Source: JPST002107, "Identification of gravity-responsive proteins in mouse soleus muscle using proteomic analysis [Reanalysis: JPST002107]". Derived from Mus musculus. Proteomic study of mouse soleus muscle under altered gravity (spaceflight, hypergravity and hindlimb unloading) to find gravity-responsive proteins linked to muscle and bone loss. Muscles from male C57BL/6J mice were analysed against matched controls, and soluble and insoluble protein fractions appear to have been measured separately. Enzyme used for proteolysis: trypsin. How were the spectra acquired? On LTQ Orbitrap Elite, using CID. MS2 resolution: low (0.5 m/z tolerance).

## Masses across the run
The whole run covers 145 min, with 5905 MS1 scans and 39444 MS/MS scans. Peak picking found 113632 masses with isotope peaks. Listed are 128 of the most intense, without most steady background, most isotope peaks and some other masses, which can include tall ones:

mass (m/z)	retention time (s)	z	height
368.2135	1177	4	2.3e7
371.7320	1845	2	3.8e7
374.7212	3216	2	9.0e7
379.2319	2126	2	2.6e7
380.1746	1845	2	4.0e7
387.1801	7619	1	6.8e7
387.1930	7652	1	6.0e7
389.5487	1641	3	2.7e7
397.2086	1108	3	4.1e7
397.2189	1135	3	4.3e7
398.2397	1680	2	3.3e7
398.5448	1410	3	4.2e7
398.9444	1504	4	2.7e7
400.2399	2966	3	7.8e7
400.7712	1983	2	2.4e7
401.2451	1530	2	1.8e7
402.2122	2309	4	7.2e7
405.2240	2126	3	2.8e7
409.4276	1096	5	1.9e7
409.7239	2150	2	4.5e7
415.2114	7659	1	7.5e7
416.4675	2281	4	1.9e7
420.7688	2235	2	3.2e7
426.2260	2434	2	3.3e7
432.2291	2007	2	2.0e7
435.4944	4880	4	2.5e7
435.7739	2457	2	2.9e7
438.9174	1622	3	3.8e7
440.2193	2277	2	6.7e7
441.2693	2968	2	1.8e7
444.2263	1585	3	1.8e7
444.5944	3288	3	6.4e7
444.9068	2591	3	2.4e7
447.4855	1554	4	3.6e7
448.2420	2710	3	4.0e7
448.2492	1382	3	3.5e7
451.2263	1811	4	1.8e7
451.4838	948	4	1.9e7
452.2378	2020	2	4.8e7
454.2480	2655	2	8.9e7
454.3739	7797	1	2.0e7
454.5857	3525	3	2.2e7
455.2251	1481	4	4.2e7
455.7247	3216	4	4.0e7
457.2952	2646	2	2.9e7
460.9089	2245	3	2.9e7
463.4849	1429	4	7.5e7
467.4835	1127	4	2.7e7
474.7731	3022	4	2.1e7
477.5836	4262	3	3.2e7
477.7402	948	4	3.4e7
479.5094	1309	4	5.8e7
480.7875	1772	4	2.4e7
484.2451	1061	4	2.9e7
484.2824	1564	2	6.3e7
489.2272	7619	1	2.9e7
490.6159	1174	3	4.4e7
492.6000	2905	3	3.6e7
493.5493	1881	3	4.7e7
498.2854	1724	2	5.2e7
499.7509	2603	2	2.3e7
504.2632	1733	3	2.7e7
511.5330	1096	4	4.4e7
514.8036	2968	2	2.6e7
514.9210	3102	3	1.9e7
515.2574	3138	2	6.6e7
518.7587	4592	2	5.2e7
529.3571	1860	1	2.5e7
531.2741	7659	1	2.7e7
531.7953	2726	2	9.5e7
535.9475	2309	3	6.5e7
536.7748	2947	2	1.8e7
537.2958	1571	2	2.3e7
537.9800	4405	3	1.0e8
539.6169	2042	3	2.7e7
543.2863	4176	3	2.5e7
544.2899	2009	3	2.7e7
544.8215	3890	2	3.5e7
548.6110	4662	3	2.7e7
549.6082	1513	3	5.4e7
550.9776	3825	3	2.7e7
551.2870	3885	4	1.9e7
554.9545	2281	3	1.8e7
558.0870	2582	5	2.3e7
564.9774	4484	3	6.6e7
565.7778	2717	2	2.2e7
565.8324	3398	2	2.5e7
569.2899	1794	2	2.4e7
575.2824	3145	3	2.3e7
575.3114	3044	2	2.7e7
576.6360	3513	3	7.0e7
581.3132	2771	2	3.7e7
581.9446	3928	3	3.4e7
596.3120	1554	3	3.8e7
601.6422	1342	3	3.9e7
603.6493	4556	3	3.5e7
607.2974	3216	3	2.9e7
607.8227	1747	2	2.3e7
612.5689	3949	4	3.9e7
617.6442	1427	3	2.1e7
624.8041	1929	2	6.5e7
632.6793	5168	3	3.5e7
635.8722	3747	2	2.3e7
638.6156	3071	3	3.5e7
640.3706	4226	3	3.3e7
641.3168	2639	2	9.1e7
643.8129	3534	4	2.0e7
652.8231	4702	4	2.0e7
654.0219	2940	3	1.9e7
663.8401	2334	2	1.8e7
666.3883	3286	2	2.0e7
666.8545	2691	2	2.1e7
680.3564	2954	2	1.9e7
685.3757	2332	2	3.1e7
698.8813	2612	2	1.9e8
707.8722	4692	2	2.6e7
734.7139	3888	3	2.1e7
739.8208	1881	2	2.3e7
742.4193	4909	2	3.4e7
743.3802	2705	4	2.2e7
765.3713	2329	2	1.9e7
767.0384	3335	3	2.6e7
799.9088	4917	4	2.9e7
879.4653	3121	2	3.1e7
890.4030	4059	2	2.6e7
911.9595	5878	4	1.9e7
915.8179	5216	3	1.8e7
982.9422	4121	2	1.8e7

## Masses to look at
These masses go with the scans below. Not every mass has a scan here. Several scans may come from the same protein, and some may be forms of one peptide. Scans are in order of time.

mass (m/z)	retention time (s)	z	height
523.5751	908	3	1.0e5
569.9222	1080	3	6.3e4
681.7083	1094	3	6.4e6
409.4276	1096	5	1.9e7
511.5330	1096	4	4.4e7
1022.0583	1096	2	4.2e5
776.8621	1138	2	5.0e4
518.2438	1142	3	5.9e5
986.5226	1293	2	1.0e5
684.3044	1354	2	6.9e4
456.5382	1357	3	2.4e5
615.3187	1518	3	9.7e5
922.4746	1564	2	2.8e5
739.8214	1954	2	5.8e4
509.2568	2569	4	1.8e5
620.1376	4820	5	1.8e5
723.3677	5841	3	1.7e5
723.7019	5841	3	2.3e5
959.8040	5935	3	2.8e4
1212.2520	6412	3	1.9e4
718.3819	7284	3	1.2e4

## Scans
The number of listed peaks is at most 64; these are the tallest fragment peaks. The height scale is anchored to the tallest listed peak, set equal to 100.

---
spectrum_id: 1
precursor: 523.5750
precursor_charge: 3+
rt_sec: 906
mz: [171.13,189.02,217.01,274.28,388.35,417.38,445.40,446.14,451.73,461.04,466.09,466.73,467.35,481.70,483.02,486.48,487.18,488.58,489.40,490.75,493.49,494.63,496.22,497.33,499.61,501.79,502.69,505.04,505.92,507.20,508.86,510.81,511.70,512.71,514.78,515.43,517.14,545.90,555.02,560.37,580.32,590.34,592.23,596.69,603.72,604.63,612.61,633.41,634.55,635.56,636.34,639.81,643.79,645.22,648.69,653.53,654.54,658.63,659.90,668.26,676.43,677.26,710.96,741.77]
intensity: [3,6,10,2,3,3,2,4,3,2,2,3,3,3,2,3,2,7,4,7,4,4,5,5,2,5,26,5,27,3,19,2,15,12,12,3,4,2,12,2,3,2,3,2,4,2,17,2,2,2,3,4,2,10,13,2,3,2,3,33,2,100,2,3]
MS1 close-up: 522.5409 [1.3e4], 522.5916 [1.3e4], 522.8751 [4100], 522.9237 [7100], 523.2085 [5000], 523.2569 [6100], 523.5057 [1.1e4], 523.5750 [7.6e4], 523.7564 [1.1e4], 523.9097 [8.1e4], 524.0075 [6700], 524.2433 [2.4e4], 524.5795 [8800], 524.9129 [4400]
Candidate: SEEDM[+15.9949]KGSEDLK[+57.0215]K
Conf.: 55%
Alternatives: SEEDM[+15.9949]KGSED[+57.0215]LKK, probability 15%; other, probability 30%
From: Myoglobin (Mb, P04247), if the peptide is right
Peak identities (best match):
b2	217.01
y3	445.40
b4	461.04
y9(2+)	555.02
y4	560.37
y10(2+)	612.61
y11-18(2+) or y11-17(2+)	668.26
y11(2+)	677.26

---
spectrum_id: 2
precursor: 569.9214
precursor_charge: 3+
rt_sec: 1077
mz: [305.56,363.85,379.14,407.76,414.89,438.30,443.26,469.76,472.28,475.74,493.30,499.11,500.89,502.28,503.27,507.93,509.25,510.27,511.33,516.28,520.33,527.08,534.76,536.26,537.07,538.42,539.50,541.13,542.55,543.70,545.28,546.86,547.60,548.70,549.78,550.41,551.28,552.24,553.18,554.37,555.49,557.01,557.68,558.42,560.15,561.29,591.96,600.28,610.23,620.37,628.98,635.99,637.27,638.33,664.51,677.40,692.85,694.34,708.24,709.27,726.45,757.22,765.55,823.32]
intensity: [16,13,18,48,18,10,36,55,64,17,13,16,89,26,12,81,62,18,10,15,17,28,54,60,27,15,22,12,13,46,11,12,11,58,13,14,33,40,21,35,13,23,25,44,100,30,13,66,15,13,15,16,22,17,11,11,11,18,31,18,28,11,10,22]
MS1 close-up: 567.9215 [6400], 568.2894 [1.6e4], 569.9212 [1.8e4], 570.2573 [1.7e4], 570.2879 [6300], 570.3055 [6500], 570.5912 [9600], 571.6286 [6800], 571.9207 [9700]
Candidate: [+57.0215]-RHSGDFGADAQGAM[+15.9949]SK
Conf.: 40%
Alternatives: RH[+57.0215]SGDFGADAQGAM[+15.9949]SK, probability 25%; RHSGD[+57.0215]FGADAQGAM[+15.9949]SK, probability 5%; other, probability 30%
From: Myoglobin (Mb, P04247), if the peptide is right
Peak identities (best match):
b7(2+)	407.76
b3	438.30
b8(2+)	443.26
b9(2+)	500.89
y5	509.25
y5 isotope	510.27
b10(2+)	536.26
b11(2+)	600.28
b5	610.23
b12(2+)	628.98
y13(2+)	635.99
y6	637.27
b13(2+)	664.51
y7	708.24
y7 isotope	709.27
b6	757.22
y8	823.32

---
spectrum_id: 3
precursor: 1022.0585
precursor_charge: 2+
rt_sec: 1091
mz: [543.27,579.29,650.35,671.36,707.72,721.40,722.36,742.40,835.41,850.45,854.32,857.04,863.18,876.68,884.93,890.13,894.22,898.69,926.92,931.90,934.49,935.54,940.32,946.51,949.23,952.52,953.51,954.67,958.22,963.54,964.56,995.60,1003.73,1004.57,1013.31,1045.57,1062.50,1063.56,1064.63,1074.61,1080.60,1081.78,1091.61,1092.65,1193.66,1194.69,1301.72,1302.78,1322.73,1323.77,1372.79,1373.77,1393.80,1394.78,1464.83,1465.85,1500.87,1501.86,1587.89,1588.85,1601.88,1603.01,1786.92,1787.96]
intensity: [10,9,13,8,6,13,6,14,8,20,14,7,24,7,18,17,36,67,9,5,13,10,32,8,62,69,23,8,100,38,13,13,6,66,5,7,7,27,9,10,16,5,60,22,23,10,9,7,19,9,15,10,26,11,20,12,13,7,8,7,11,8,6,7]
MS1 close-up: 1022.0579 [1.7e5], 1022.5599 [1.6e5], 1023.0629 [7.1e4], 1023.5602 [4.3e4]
Candidate: KKGQHAAEIQPLAQSHATK
Conf.: 99%
From: Myoglobin (Mb, P04247)
Peak identities:
y5	543.27
b5	579.29
b6	650.35
y6	671.36
b7	721.40
b7 isotope	722.36
y7	742.40
b8	850.45
b16(2+)	863.18
y17-18(2+)	884.93
y17(2+)	894.22
b17(2+)	898.69
y9-18	934.49
b9-17	946.51
b18(2+) or y18-18(2+)	949.23
y9	952.52
y9 isotope	953.51
y18(2+)	958.22
b9	963.54
b9 isotope	964.56
precursor-18(2+)	1013.31
y10-18	1062.50
y10-17	1063.56
y10-17 isotope	1064.63
b10-17	1074.61
y10	1080.60
y10 isotope	1081.78
b10	1091.61
b10 isotope	1092.65
y11	1193.66
y11 isotope	1194.69
b12	1301.72
b12 isotope	1302.78
y12	1322.73
y12 isotope	1323.77
b13	1372.79
b13 isotope	1373.77
y13	1393.80
y13 isotope	1394.78
y14	1464.83
y14 isotope	1465.85
b14	1500.87
b14 isotope	1501.86
b15	1587.89
b15 isotope	1588.85
y15	1601.88
y15 isotope	1603.01
y17	1786.92
y17 isotope	1787.96

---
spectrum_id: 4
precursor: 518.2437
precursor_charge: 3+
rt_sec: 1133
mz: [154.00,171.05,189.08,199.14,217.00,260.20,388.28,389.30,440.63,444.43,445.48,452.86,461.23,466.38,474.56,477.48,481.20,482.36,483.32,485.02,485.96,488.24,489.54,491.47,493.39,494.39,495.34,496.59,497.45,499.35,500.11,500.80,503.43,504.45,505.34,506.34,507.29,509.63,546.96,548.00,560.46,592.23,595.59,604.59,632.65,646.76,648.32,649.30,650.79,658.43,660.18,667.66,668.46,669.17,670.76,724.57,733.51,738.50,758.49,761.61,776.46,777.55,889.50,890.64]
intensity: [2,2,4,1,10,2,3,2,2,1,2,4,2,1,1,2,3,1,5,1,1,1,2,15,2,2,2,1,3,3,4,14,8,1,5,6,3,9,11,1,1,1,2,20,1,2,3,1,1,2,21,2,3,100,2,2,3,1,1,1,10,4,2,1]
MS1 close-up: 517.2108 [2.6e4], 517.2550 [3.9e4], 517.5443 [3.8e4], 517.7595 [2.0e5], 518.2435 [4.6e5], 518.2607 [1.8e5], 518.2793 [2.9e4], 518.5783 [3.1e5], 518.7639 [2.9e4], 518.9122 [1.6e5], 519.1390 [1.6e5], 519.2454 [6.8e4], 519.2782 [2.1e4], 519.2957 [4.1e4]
Candidate: SEEDMK[+57.0215]GSEDLKK
Conf.: 60%
Alternatives: SEEDM[+57.0215]KGSEDLKK, probability 10%; other, probability 30%
From: Myoglobin (Mb, P04247), if the peptide is right
Peak identities (best match):
a2	189.08
b2	217.00
y3	388.28
y8(2+)	481.20
y4	503.43
y4 isotope	504.45
y9(2+)	546.96
y10(2+)	604.59
y11-18(2+) or y11-17(2+)	660.18
y11(2+)	669.17
y12(2+)	733.51
y7	776.46
y7 isotope	777.55

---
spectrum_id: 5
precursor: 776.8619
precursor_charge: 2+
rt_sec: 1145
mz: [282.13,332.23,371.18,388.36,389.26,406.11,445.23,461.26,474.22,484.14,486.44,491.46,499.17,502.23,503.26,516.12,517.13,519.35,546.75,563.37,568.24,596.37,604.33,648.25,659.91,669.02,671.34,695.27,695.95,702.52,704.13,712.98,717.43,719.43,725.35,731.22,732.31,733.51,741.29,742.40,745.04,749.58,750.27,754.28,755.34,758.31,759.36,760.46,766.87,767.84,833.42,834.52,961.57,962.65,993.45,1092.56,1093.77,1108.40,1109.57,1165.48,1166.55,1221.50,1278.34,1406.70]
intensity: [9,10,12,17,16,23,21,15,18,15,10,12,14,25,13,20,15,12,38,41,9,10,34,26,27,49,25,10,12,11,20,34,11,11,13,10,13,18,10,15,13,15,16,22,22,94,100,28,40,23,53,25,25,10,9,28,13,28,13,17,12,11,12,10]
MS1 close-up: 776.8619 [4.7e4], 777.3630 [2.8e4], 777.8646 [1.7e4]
Candidate: none found

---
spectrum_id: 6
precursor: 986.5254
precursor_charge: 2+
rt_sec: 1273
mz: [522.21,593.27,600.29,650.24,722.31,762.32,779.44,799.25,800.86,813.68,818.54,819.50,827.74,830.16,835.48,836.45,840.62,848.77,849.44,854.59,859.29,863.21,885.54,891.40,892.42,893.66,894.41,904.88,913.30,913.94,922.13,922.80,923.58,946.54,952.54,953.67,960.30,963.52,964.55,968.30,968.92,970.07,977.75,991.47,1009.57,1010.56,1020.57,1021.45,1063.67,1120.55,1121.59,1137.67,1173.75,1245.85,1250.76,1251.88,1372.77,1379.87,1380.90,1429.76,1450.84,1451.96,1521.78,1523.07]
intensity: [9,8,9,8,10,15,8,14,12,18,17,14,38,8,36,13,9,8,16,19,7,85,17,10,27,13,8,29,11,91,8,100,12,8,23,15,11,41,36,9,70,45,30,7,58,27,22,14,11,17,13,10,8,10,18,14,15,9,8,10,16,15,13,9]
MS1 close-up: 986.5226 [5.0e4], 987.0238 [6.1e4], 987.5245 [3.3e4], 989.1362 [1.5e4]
Compared with scan 3, the neutral mass is about 71.07 Da lighter. Shifted by that mass, divided by the ion's charge: scan 3's b16(2+) to 827.74 (b15(2+) here), b17(2+) to 863.21 (b16(2+) here), y6 to 600.29 (y5 here), y10 to 1009.57 (y9 here), y18(2+) to 922.80 (y17(2+) here).
Candidate: KGQHAAEIQPLAQSH[+57.0215]ATK
Conf.: 70%
Alternatives: other, probability 30%
From: Myoglobin (Mb, P04247), if the peptide is right
Peak identities:
b5	522.21
b6	593.27
y5	600.29
b7	722.31
b8-17	818.54
b15(2+)	827.74
y15(2+)	830.16
b8	835.48
b8 isotope	836.45
b16(2+)	863.21
y17(2+)	922.80
b9-17	946.54
b9	963.52
precursor-18(2+)	977.75
y9-18	991.47
y9	1009.57
y9 isotope	1010.56
y10	1137.67
b11	1173.75
y11	1250.76
y11 isotope	1251.88
b13	1372.77
y12	1379.87
y12 isotope	1380.90
y13	1450.84
y13 isotope	1451.96
y14	1521.78

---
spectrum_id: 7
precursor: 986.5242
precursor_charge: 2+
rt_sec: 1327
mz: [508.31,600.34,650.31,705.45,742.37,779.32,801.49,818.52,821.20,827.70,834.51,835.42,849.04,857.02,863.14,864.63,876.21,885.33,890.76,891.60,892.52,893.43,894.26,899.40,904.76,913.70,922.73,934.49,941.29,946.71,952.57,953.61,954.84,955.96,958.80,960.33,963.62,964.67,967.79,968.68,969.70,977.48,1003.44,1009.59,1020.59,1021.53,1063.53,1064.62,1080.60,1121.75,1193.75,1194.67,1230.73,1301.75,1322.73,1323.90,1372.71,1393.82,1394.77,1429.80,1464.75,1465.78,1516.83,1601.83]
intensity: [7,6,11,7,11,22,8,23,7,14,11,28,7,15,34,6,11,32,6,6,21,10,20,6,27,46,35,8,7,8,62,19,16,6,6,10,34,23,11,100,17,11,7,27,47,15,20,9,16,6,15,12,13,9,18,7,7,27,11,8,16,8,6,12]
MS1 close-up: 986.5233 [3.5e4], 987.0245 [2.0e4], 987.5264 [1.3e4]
Candidate: no peptide assigned

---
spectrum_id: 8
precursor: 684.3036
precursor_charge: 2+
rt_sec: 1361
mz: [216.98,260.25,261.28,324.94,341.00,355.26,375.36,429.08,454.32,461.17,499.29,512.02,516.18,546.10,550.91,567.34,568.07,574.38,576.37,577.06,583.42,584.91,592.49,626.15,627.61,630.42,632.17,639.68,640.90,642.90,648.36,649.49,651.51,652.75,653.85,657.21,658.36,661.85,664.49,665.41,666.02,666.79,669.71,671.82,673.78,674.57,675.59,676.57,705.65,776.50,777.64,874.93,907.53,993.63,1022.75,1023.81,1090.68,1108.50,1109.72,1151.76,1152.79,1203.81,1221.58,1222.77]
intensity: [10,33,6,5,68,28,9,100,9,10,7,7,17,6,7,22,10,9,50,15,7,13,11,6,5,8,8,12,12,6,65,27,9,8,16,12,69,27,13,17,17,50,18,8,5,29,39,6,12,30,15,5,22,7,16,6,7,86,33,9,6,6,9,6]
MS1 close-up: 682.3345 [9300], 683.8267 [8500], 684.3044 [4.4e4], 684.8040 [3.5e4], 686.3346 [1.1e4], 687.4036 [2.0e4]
Candidate: SEEDMKGSEDLK
Conf.: 99%
From: Myoglobin (Mb, P04247)
Peak identities:
y2	260.25
y6(2+)	324.94
y3	375.36
y8(2+)	454.32
b4	461.17
y9(2+)	512.02
y10-18(2+)	567.34
y5-17 or b5-18	574.38
y10(2+)	576.37
y6-18	630.42
y6	648.36
y6 isotope	649.49
precursor-18(2+)	675.59
y7	776.50
y7 isotope	777.64
y8	907.53
b9	993.63
b10	1108.50
b11	1221.58
b11 isotope	1222.77

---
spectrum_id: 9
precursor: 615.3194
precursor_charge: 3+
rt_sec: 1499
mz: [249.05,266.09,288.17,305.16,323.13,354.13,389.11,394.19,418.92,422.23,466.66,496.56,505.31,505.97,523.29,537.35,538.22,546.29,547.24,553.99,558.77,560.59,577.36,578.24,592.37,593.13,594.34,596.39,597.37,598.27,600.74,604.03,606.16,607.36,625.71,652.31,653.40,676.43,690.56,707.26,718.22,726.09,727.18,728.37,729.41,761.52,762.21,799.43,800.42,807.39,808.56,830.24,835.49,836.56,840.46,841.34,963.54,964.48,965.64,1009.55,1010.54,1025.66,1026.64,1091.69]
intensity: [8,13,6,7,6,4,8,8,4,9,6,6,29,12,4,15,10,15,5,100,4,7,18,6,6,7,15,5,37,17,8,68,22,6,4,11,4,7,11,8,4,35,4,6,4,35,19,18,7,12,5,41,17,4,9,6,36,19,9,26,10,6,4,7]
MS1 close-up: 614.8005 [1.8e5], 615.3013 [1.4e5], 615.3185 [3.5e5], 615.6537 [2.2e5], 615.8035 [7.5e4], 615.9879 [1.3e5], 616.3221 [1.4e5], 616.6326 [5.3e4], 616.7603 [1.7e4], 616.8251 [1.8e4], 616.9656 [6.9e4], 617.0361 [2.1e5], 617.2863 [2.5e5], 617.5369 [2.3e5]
Candidate: GQHAAEIQPLAQSH[+57.0215]ATK
Conf.: 60%
Alternatives: GQHAAEIQPLAQSHATK[+57.0215], probability 10%; other, probability 30%
From: Myoglobin (Mb, P04247), if the peptide is right
Peak identities (best match):
b3	323.13
b4	394.19
y9(2+)	505.31
b10(2+)	523.29
y15(3+)	553.99
b11(2+)	558.77
b6-17	577.36
b6-17 isotope	578.24
b6	594.34
y12(2+)	690.56
b7	707.26
y13(2+)	726.09
y6	728.37
y14(2+)	761.52
y7	799.43
y7 isotope	800.42
y15(2+)	830.24
b8	835.49
b8 isotope	836.56
b16-18(2+)	840.46
y9	1009.55
y9 isotope	1010.54

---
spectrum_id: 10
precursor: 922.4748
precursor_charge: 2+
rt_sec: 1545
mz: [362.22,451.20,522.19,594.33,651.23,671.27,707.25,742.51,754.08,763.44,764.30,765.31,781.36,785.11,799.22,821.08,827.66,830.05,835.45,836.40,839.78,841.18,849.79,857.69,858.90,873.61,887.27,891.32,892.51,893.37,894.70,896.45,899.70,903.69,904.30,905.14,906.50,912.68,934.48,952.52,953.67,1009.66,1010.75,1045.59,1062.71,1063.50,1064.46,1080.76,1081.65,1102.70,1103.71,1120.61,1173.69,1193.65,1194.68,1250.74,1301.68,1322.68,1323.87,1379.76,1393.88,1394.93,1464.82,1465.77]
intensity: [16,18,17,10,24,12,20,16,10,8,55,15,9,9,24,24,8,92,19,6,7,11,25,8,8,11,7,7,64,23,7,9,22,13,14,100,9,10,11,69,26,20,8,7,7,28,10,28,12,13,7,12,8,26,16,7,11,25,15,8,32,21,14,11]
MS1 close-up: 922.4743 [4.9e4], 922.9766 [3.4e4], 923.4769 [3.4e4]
Compared with scan 3, the neutral mass is about 199.17 Da lighter. Shared peaks include scan 3's y6, y7, y9, y10, y11, y12, y13 and y14. Moved by the same mass: that scan's b6 to 451.20 (b4 here), b7 to 522.19 (b5 here), b8 to 651.23 (b6 here), b9 to 764.30 (b7 here), b10 to 892.51 (b8 here).
Candidate: GQH[+57.0215]AAEIQPLAQSHATK
Conf.: 70%
Alternatives: other, probability 30%
From: Myoglobin (Mb, P04247), if the peptide is right
Peak identities:
b3-18	362.22
b4	451.20
b5	522.19
b6	651.23
y6	671.27
y7	742.51
b7	764.30
b7 isotope	765.31
y15(2+)	830.05
b8	892.51
b8 isotope	893.37
y9-18	934.48
y9	952.52
y9 isotope	953.67
y10-18	1062.71
y10-17	1063.50
y10-17 isotope	1064.46
y10	1080.76
y10 isotope	1081.65
b10	1102.70
b10 isotope	1103.71
b11	1173.69
y11	1193.65
y11 isotope	1194.68
b12	1301.68
y12	1322.68
y12 isotope	1323.87
y13	1393.88
y13 isotope	1394.93
y14	1464.82
y14 isotope	1465.77

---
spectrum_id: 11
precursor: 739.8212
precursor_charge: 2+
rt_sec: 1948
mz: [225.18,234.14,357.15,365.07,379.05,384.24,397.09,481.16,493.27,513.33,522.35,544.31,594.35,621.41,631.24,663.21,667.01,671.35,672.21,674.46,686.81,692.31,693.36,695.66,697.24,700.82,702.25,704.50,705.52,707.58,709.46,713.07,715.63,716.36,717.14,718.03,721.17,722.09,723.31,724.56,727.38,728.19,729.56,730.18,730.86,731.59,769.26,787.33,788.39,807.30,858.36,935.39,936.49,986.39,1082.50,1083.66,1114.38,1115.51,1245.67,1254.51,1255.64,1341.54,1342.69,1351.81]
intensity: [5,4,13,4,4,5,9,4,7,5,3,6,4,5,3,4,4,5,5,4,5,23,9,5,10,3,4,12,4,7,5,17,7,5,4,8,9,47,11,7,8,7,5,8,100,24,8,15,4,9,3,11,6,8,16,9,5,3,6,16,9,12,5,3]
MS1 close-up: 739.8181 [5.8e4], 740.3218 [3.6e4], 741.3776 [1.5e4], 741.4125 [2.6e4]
Candidate: HSGDFGADAQGAMSK
Conf.: 99%
From: Myoglobin (Mb, P04247)
Peak identities:
b2	225.18
y2	234.14
y3	365.07
b4-18	379.05
b4	397.09
y5	493.27
b5	544.31
y6	621.41
y14(2+)	671.35
b7	672.21
y7	692.31
y7 isotope	693.36
precursor-18(2+)	730.86
precursor-17(2+)	731.59
b8-18	769.26
b8	787.33
b8 isotope	788.39
y8	807.30
b9	858.36
y10	935.39
y10 isotope	936.49
b10	986.39
y11	1082.50
y11 isotope	1083.66
b12	1114.38
b12 isotope	1115.51
y13	1254.51
y13 isotope	1255.64
y14	1341.54
y14 isotope	1342.69

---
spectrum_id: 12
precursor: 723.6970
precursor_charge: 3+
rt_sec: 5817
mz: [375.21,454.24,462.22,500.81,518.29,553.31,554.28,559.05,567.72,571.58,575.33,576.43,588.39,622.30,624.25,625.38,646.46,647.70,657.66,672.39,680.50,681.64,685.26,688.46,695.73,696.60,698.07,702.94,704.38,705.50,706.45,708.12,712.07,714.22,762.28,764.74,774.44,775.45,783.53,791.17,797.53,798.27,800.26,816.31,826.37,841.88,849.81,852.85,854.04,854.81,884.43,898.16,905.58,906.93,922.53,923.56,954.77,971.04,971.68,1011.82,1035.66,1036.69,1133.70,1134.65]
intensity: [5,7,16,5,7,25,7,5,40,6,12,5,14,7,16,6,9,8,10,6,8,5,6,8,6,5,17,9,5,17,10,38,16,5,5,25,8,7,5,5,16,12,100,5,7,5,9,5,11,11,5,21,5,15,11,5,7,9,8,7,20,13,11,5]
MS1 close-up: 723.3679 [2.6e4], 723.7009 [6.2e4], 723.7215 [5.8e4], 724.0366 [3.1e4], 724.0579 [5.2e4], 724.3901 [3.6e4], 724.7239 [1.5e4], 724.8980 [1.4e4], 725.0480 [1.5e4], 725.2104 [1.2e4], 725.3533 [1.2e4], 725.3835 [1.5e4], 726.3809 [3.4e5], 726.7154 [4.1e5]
Candidate: KIEFEQFLPMMQ[+0.9840]AISNNK
Conf.: 55%
Alternatives: KIEFEQFLPMMQAISNNK as its M+1 isotope, probability 10%; other, probability 35%
From: Myosin light chain 1/3, skeletal muscle isoform (Myl1, P05977), if the peptide is right
Peak identities (best match):
y3	375.21
y4	462.22
y10(2+)	567.72
y5	575.33
y5 isotope	576.43
y6	646.46
y12(2+) or b11(2+)	698.07
b13(2+)	798.27
y14(2+)	826.37
b15(2+)	898.16
b7-17	905.58
b7	922.53
b7 isotope	923.56
b8	1035.66
b8 isotope	1036.69

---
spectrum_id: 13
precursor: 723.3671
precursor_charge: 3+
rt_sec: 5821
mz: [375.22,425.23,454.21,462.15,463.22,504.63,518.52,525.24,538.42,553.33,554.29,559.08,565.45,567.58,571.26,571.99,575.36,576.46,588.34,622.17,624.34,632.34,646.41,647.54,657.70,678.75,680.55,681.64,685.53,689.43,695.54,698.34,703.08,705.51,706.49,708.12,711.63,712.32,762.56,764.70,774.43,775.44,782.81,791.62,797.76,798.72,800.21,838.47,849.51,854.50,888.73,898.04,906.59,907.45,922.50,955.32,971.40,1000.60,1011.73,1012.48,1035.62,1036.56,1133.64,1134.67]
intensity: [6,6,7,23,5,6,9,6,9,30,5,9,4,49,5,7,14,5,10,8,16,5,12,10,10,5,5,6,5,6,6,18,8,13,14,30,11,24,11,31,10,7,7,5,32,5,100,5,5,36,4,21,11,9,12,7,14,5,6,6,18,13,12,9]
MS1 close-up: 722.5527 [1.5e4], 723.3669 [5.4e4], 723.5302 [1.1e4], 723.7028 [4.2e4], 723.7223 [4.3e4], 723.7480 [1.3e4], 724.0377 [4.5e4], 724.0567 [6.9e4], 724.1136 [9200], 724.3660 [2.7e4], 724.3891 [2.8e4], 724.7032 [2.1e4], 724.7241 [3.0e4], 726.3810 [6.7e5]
Candidate: KIEFEQFLPMMQAISNNK
Conf.: 99%
From: Myosin light chain 1/3, skeletal muscle isoform (Myl1, P05977)
Peak identities:
y3	375.22
y4 or b7(2+)	462.15
y10(2+)	567.58
y5	575.36
y5 isotope	576.46
b10(2+)	632.34
y6	646.41
b11(2+)	698.34
y7	774.43
b13(2+)	797.76
b7	922.50
b8	1035.62
y10	1133.64
y10 isotope	1134.67

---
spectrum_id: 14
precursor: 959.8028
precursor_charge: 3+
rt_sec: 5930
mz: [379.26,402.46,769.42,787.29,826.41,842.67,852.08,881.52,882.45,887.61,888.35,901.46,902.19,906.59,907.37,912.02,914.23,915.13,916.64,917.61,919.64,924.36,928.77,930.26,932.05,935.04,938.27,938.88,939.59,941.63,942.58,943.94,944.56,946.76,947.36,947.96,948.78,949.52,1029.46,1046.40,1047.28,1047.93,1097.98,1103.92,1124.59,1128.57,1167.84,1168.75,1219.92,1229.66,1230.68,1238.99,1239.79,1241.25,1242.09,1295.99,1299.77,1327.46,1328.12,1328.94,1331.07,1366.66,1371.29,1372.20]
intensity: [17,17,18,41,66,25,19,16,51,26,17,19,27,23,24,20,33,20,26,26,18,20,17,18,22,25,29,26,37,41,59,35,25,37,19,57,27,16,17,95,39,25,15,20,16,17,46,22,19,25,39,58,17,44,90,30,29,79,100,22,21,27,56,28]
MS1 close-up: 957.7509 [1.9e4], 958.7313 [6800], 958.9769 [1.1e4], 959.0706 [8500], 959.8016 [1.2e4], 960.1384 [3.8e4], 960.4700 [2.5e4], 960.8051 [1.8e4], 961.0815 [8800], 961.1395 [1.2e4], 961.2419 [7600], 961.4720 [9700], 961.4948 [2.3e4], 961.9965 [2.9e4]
Candidate: HSGDFGADAQGAMSKALELFRND[+57.0215]IAAK
Conf.: 25%
Alternatives: other, probability 75%
From: Myoglobin (Mb, P04247), if the peptide is right
Peak identities:
y4	402.46
b8	787.29
b23(3+) or y7-18	826.41
y15(2+)	882.45
b18(2+) or b25(3+)	887.61
y26(3+)	914.23
b19-18(2+)	935.04
b19(2+)	943.94
y17(2+)	946.76
y19(2+)	1046.40
y20(2+)	1103.92
y22(2+)	1167.84
b23-18(2+)	1229.66
b23(2+)	1238.99
y23(2+)	1241.25
y25(2+)	1327.46
b25(2+)	1331.07

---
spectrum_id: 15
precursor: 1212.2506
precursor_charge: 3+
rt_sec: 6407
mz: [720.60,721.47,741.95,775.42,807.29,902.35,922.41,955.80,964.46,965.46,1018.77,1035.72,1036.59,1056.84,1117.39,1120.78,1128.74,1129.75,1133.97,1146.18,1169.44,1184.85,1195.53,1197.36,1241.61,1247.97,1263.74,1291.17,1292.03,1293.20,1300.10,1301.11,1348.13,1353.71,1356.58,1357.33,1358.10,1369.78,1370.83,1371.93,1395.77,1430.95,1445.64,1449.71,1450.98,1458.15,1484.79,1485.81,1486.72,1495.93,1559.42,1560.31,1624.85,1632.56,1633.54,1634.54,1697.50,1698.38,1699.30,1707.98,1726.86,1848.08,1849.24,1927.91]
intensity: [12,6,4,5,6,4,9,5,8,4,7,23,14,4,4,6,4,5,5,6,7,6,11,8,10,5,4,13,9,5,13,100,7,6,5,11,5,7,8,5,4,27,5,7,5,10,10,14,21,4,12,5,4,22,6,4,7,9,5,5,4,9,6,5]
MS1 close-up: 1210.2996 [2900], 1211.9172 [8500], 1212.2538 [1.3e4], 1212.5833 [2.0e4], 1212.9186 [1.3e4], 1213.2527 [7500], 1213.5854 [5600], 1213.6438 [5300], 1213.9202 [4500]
Candidate: KIEFEQFLPMMQAISNNKDQGGYEDFVEGLR as its M+1 isotope
Conf.: 60%
Alternatives: KIEFEQFLPMMQ[+0.9840]AISNNKDQGGYEDFVEGLR, probability 10%; other, probability 30%
From: Myosin light chain 1/3, skeletal muscle isoform (Myl1, P05977), if the peptide is right
Peak identities (best match):
y6	720.60
y6 isotope	721.47
b6	775.42
b7	922.41
y8 or y17(2+)	964.46
b8	1035.72
b8 isotope	1036.59
y19(2+)	1056.84
y20(2+)	1120.78
b20(2+)	1197.36
y11	1241.61
b10	1263.74
y23-18(2+)	1291.17
y23(2+)	1300.10
y12	1369.78
b25(2+)	1458.15
y13	1484.79
y28(2+)	1632.56
y15	1726.86
y17	1927.91

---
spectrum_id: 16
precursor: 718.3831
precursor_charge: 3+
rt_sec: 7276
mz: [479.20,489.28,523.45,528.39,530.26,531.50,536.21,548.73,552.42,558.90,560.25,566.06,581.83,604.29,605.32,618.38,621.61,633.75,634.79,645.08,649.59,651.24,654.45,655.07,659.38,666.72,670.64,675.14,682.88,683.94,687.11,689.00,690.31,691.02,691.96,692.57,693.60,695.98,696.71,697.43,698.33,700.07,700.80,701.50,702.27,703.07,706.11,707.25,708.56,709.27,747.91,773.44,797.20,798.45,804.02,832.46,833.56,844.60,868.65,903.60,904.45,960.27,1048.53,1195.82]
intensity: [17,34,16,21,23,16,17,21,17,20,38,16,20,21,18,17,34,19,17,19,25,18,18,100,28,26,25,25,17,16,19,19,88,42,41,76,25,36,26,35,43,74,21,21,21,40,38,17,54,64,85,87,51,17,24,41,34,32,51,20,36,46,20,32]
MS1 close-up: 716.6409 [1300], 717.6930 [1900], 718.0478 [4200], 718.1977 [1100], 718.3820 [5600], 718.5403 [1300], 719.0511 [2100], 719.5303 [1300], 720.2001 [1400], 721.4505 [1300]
Candidate: TDAAVSFAK[+43.0058]DFLAGGVAAAISK
Conf.: 85%
Alternatives: other, probability 15%
From: ADP/ATP translocase 2 (Slc25a5, P51881)
Peak identities:
y11(2+)	479.20
y5	489.28
y6	560.25
y7	659.38
b13(2+)	691.02
y14(2+)	695.98
b15(2+)	747.91
y9	773.44
b16(2+)	797.20
y10	844.60
b18(2+)	868.65
b19(2+)	904.45

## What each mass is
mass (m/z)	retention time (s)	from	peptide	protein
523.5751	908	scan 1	SEEDM[+15.9949]KGSEDLK[+57.0215]K (uncertain)	Mb, if the peptide is right
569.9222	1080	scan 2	[+57.0215]-RHSGDFGADAQGAM[+15.9949]SK (only a guess)	Mb, if the peptide is right
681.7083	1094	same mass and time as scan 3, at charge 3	KKGQHAAEIQPLAQSHATK	Mb
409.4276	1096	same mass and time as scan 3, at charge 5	KKGQHAAEIQPLAQSHATK	Mb
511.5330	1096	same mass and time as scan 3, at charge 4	KKGQHAAEIQPLAQSHATK	Mb
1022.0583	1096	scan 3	KKGQHAAEIQPLAQSHATK	Mb
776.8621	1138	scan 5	unknown	-
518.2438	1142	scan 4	SEEDMK[+57.0215]GSEDLKK (uncertain)	Mb, if the peptide is right
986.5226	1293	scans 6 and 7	KGQHAAEIQPLAQSH[+57.0215]ATK (uncertain)	Mb, if the peptide is right
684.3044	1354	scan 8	SEEDMKGSEDLK	Mb
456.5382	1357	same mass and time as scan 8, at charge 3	SEEDMKGSEDLK	Mb
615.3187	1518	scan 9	GQHAAEIQPLAQSH[+57.0215]ATK (uncertain)	Mb, if the peptide is right
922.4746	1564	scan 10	GQH[+57.0215]AAEIQPLAQSHATK (uncertain)	Mb, if the peptide is right
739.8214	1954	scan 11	HSGDFGADAQGAMSK	Mb
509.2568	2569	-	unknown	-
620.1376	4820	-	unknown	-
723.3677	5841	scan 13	KIEFEQFLPMMQAISNNK	Myl1
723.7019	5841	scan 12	KIEFEQFLPMMQ[+0.9840]AISNNK (uncertain)	Myl1, if the peptide is right
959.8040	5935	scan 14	HSGDFGADAQGAMSKALELFRND[+57.0215]IAAK (only a guess)	Mb, if the peptide is right
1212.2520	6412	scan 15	KIEFEQFLPMMQAISNNKDQGGYEDFVEGLR as its M+1 isotope (uncertain)	Myl1, if the peptide is right
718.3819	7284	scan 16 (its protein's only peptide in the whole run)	TDAAVSFAK[+43.0058]DFLAGGVAAAISK	Slc25a5 (rests on one peptide)

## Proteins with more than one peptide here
- Scans 3, 8 and 11: 3 peptides of Myoglobin (Mb, P04247). These scans cover residues 52-63, 79-97 and 120-134 of its 154 residues. Scans 1, 2, 4, 6, 9, 10 and 14 may belong here too.